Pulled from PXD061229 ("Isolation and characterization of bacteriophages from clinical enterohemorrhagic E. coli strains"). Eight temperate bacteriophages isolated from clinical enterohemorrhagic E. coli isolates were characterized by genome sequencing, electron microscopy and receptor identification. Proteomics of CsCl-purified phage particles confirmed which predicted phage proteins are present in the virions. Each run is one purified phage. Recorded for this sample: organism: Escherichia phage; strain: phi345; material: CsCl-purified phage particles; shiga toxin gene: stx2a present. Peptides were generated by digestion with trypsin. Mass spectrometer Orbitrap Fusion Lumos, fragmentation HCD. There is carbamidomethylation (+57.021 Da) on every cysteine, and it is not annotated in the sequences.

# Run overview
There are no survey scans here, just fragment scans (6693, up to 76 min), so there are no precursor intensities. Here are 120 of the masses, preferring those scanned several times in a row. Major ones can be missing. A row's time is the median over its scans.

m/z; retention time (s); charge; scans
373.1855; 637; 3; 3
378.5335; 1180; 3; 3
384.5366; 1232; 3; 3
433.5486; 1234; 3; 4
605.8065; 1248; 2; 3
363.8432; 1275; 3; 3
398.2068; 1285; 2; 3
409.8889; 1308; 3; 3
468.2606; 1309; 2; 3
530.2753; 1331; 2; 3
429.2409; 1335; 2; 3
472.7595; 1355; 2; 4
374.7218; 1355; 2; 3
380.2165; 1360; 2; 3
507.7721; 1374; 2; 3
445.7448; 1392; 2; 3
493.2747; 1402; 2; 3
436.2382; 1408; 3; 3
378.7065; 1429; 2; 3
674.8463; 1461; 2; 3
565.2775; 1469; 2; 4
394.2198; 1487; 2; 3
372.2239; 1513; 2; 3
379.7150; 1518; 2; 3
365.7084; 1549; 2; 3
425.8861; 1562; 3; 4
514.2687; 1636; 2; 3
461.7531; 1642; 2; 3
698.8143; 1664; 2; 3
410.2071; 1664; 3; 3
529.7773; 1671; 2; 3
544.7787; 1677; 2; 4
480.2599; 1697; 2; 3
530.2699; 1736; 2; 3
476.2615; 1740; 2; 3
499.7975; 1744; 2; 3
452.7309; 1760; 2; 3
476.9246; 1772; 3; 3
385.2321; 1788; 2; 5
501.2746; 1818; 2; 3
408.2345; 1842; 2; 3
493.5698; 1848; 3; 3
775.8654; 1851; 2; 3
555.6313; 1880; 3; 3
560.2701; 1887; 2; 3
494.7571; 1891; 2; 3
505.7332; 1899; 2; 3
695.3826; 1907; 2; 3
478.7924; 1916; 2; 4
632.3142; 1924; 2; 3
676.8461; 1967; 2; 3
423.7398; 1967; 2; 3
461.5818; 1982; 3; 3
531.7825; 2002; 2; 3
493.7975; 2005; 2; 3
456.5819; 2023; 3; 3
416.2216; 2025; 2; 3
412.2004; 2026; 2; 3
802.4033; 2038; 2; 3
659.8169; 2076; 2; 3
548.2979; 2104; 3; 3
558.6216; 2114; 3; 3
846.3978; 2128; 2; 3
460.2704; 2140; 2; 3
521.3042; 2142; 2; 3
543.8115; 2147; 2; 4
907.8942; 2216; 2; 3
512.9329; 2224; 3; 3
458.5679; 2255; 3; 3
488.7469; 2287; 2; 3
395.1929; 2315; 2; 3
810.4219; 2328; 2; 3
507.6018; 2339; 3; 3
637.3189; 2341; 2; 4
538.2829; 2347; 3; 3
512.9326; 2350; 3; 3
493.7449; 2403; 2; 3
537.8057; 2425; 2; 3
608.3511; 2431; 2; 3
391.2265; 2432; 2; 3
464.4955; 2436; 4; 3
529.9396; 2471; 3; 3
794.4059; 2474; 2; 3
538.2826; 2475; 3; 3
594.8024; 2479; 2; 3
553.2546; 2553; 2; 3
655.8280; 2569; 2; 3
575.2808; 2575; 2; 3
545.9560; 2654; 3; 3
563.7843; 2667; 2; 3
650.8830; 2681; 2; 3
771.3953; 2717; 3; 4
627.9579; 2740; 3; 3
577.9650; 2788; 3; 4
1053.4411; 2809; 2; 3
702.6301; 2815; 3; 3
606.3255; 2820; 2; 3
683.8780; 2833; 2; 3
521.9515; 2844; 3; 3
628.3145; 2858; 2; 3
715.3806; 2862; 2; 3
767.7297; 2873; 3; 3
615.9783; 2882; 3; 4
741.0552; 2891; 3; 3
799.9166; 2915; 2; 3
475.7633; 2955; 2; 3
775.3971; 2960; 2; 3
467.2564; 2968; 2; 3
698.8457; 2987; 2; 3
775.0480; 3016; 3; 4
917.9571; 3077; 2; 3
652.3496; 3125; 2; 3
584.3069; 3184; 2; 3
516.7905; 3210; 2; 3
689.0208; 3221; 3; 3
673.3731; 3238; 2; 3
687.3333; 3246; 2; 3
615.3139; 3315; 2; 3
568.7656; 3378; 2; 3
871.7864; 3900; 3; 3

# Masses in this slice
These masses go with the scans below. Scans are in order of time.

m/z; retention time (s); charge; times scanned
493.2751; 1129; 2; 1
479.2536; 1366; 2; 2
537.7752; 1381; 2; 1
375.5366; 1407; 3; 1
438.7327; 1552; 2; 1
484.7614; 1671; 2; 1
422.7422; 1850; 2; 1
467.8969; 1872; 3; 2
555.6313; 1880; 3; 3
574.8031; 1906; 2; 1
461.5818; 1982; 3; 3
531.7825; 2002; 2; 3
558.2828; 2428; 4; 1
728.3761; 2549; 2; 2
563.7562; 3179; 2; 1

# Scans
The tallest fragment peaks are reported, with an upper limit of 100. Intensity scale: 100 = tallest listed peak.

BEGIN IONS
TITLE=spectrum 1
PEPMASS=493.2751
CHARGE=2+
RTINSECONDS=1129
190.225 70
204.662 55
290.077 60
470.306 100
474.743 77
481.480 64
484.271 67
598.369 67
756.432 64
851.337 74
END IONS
Matches:
#1 QTSAGAPVVR	90%
Assigned peaks: 470.306 y4; 484.271 precursor-H2O^2; 598.369 y6; 756.432 y8

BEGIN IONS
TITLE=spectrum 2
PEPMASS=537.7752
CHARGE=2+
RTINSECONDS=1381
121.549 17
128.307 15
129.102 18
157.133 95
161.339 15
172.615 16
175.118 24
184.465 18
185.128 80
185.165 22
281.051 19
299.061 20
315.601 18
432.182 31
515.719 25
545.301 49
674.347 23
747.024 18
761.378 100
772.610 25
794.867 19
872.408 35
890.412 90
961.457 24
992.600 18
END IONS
Matches:
#1 LAESEGAIER	50%
#2 LAESEGALER	50%
The sequence fits with Ile and with Leu.
Assigned peaks (first sequence): 157.133 a2; 175.118 y1; 185.128 b2; 545.301 y5; 674.347 y6; 761.378 y7; 872.408 y8-H2O; 890.412 y8; 961.457 y9

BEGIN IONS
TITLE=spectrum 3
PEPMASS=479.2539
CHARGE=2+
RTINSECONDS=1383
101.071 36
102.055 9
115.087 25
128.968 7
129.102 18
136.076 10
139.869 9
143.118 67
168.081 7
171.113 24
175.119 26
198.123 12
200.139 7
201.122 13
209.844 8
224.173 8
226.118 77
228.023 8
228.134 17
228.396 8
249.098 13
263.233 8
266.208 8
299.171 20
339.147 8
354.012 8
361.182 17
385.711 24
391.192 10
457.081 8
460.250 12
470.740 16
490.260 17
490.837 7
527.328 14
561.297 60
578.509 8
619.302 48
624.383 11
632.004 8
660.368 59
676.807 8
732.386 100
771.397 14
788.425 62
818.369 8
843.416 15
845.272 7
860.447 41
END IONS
Matches:
#1 PQIEVSER	99%
Assigned peaks: 101.071 immonium Q; 102.055 immonium E; 175.119 y1; 198.123 a2; 226.118 b2; 391.192 y3; 470.740 precursor-NH3^2; 490.260 y4; 619.302 y5; 732.386 y6; 843.416 y7-NH3; 860.447 y7

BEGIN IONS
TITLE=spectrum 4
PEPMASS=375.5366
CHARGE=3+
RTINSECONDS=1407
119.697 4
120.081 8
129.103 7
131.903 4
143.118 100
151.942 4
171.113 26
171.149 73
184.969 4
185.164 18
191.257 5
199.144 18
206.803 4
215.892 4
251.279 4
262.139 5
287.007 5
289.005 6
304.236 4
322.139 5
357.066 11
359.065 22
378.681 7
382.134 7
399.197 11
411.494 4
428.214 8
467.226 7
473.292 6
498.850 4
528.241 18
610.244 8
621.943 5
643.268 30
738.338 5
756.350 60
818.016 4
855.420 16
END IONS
Matches:
#1 RIVLPEGDEP	40%
#2 something unlisted	60%
Assigned peaks: 643.268 y6; 738.338 y7-H2O; 756.350 y7; 855.420 y8

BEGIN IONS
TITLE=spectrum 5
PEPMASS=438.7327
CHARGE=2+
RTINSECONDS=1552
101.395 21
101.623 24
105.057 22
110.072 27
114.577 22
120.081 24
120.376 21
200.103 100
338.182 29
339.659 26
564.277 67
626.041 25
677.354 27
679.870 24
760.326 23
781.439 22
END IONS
Matches:
#1 AQIPEYR	95%
Assigned peaks: 200.103 b2; 338.182 y2; 564.277 y4; 677.354 y5

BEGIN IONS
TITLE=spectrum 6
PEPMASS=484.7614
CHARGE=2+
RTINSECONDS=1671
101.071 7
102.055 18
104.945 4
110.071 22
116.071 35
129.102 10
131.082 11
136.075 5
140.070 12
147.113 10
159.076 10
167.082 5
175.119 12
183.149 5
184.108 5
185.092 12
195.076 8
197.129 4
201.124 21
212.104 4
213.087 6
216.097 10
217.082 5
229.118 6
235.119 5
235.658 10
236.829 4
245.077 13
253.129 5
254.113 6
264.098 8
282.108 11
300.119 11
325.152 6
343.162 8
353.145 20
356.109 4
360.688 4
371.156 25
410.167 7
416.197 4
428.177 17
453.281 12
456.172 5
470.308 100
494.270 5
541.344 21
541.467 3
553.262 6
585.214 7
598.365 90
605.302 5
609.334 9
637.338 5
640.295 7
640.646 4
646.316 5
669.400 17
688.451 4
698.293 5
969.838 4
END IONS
Matches:
#1 [Gln->pyro-Glu]-QTSAGAPVVR	99%
Assigned peaks: 101.071 immonium Q; 131.082 int. SA-CO; 159.076 int. SA; 175.119 y1; 185.092 a2; 195.076 b2-H2O; 197.129 int. PV; 213.087 b2; 216.097 int. SAG; 282.108 b3-H2O; 300.119 b3; 343.162 a4; 353.145 b4-H2O; 371.156 b4; 410.167 b5-H2O; 428.177 b5; 453.281 y4-NH3; 470.308 y4; 541.344 y5; 598.365 y6; 669.400 y7

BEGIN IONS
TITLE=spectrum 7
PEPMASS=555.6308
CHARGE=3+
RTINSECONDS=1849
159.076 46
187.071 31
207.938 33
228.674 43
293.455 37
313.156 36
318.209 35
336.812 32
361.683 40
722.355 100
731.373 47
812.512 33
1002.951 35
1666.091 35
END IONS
Matches:
#1 KIM[Oxidation]INDVLPPTHDR	60%
#2 something unlisted	40%
Assigned peaks: 313.156 y5^2; 361.683 y6^2; 722.355 y6; 731.373 b6

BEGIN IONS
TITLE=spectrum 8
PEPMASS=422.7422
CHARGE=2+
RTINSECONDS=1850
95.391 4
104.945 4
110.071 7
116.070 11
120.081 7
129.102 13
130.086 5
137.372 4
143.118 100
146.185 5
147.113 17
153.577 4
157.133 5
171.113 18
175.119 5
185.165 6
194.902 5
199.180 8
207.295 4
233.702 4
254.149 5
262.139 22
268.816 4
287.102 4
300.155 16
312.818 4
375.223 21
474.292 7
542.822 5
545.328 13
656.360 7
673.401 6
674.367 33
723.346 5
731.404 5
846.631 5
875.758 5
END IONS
Matches:
#1 GIEAVIDK	99%
Assigned peaks: 129.102 y1-H2O; 130.086 y1-NH3; 143.118 a2; 147.113 y1; 171.113 b2; 262.139 y2; 300.155 b3; 375.223 y3; 474.292 y4; 545.328 y5; 656.360 y6-H2O; 674.367 y6

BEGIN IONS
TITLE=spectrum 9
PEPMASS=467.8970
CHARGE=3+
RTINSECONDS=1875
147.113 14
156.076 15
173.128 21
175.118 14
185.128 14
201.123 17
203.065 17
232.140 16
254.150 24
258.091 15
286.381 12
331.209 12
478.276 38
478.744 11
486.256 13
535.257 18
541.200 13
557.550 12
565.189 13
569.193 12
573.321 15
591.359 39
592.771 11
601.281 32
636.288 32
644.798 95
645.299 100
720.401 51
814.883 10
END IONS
Matches:
#1 ISDDNHELFVGR	99%
Assigned peaks: 173.128 a2; 175.118 y1; 201.123 b2; 203.065 int. SD; 232.140 y2; 331.209 y3; 478.276 y4; 486.256 y8^2; 535.257 y9-NH3^2; 591.359 y5; 592.771 y10-NH3^2; 601.281 y10^2; 636.288 y11-NH3^2; 644.798 y11^2; 645.299 y11^2+i; 720.401 y6

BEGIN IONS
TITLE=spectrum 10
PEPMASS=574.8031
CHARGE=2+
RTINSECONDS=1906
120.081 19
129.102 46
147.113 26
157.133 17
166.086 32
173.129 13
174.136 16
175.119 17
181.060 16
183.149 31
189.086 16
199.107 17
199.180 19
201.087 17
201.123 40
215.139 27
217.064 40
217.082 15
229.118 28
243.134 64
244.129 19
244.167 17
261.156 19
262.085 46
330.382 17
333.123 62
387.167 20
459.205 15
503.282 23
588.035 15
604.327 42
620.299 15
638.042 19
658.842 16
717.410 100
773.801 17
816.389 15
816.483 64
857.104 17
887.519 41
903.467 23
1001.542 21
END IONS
Matches:
#1 M[Oxidation]NAVLTELNK	99%
Assigned peaks: 129.102 y1-H2O; 147.113 y1; 244.129 y2-NH3; 261.156 y2; 262.085 b2; 333.123 b3; 503.282 y4; 604.327 y5; 717.410 y6; 816.483 y7; 887.519 y8

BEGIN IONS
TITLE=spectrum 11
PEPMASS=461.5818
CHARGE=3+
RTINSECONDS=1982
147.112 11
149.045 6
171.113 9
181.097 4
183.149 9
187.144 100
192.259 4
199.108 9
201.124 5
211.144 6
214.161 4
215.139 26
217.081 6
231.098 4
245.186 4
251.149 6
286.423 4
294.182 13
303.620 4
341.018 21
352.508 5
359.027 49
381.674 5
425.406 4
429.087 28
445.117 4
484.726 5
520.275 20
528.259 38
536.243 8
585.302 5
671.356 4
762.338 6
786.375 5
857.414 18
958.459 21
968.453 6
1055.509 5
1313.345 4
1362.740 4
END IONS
Matches:
#1 TILPTAEHPEFK	99%
Assigned peaks: 147.112 y1; 171.113 int. PT-CO; 181.097 int. PT-H2O; 183.149 int. LP-CO; 187.144 a2; 199.108 int. PT; 211.144 int. LP; 215.139 b2; 294.182 y2; 352.508 y9^3; 520.275 y4; 528.259 y9^2; 536.243 int. PTAEH; 786.375 y6; 857.414 y7; 958.459 y8; 1055.509 y9

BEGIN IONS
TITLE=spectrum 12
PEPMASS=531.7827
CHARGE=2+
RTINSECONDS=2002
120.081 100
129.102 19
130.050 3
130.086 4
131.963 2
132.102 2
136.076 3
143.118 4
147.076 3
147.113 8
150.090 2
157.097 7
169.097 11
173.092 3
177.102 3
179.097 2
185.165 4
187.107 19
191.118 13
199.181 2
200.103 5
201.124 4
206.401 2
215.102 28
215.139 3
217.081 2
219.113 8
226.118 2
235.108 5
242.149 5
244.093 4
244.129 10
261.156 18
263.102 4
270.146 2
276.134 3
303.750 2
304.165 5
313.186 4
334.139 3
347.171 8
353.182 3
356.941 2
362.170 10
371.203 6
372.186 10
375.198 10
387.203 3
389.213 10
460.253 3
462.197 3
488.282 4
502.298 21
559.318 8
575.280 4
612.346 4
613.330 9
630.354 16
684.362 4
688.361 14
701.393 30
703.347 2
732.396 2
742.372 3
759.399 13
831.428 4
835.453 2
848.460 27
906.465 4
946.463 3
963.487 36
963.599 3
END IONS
Matches:
#1 VGFAEALNNK	99%
Assigned peaks: 120.081 immonium F; 129.102 a2; 130.086 y1-NH3; 147.113 y1; 157.097 b2; 191.118 int. FA-CO; 219.113 int. FA; 244.129 y2-NH3; 261.156 y2; 276.134 int. GFA; 304.165 b3; 375.198 b4; 488.282 y4; 559.318 y5; 575.280 b6; 688.361 b7; 742.372 y7-NH3; 759.399 y7; 906.465 y8; 946.463 y9-NH3; 963.487 y9

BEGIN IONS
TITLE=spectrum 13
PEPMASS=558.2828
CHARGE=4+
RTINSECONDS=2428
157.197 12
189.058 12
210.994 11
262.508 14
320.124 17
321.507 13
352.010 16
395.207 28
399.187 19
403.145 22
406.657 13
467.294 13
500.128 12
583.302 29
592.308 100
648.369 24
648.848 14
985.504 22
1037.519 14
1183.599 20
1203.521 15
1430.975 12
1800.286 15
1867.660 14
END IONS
Matches:
#1 GDFVADDTILPTAEHPEFKK	90%
Assigned peaks: 320.124 b3; 395.207 y10^3; 399.187 int. PTAE; 403.145 int. ADDT; 583.302 y10-H2O^2; 592.308 y10^2; 648.369 y5; 648.848 y11^2; 985.504 y8; 1183.599 y10

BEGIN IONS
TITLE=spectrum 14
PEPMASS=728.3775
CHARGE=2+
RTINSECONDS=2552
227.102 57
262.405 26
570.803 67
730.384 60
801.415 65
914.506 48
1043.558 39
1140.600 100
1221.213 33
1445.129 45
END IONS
Matches:
#1 DSLPELAQQAEVR	90%
Assigned peaks: 227.102 int. PE; 570.803 y10^2; 730.384 y6; 801.415 y7; 914.506 y8; 1043.558 y9; 1140.600 y10

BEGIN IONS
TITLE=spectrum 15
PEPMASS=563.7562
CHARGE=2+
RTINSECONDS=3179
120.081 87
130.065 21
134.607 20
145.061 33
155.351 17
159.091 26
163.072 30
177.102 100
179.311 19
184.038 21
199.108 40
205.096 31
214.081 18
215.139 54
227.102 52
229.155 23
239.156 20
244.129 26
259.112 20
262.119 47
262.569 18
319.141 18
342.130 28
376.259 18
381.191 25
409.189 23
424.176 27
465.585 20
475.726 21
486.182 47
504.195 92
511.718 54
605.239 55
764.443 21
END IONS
Matches:
#1 GFGFITPEDGS	99%
Assigned peaks: 120.081 immonium F; 145.061 y2-H2O; 163.072 y2; 177.102 a2; 199.108 int. TP; 205.096 b2; 215.139 int. IT; 227.102 int. PE; 262.119 b3; 342.130 int. PED; 381.191 a4; 409.189 b4; 486.182 y5-H2O; 504.195 y5; 605.239 y6

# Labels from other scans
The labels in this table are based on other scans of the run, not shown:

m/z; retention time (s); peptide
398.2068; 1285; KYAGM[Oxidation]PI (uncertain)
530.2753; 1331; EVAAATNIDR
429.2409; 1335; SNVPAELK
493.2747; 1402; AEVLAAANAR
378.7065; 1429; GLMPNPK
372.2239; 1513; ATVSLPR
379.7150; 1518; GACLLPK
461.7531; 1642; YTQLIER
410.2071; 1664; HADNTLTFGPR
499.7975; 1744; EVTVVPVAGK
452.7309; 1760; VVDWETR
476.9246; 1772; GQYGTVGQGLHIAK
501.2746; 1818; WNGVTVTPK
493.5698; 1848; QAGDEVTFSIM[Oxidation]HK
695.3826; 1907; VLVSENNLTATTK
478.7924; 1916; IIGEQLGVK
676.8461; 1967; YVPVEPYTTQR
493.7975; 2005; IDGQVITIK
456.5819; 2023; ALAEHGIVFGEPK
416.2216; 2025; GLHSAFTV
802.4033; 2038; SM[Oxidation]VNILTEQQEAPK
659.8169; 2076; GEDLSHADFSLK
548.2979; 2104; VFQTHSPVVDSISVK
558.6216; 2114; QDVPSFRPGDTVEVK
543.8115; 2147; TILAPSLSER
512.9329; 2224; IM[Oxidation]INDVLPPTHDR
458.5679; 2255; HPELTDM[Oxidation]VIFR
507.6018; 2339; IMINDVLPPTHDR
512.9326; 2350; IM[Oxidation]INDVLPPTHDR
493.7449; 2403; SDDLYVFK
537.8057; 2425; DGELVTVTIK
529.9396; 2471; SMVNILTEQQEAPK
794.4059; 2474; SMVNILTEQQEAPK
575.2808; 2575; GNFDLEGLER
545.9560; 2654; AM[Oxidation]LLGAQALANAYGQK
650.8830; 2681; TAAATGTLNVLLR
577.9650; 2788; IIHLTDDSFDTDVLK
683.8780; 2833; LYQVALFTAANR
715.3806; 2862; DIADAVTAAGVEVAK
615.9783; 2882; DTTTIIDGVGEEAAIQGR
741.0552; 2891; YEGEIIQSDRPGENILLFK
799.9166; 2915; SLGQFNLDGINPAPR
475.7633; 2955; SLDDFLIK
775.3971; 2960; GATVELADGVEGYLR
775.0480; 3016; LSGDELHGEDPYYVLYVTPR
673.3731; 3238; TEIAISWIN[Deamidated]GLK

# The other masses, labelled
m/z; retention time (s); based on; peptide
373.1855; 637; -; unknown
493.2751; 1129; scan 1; QTSAGAPVVR
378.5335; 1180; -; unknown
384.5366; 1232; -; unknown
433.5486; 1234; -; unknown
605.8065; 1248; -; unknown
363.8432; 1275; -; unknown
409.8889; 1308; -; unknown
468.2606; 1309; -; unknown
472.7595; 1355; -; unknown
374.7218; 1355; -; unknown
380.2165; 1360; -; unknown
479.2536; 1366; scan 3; PQIEVSER
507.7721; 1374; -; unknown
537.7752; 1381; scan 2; LAESEGAIER (I or L uncertain)
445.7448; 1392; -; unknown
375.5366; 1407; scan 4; RIVLPEGDEP (only a guess)
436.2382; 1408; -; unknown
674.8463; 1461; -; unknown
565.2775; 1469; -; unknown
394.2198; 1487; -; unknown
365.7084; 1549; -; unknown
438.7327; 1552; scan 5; AQIPEYR
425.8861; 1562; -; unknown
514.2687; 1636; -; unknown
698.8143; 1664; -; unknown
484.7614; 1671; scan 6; [Gln->pyro-Glu]-QTSAGAPVVR
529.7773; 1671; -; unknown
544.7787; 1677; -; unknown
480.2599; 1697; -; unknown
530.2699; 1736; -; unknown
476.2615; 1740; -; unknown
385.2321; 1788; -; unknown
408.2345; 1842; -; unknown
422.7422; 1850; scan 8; GIEAVIDK
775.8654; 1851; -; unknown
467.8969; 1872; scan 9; ISDDNHELFVGR
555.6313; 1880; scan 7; KIM[Oxidation]INDVLPPTHDR (uncertain)
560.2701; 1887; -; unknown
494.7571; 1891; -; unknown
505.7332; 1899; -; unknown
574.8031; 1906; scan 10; M[Oxidation]NAVLTELNK
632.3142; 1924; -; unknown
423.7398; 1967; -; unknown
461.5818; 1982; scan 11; TILPTAEHPEFK
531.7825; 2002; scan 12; VGFAEALNNK
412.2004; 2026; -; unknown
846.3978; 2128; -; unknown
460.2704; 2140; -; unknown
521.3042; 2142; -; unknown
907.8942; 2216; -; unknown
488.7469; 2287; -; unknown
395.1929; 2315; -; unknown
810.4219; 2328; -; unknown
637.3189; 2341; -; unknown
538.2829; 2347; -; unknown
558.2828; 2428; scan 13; GDFVADDTILPTAEHPEFKK
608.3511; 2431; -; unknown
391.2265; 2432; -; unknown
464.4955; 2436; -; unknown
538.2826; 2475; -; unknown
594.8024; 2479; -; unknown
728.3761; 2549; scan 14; DSLPELAQQAEVR
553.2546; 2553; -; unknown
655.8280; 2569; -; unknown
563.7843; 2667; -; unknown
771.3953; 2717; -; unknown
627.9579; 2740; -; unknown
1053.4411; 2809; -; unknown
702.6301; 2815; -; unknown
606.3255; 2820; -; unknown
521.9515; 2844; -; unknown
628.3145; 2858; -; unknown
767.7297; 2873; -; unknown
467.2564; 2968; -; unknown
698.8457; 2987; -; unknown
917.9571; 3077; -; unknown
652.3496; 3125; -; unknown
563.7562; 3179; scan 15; GFGFITPEDGS
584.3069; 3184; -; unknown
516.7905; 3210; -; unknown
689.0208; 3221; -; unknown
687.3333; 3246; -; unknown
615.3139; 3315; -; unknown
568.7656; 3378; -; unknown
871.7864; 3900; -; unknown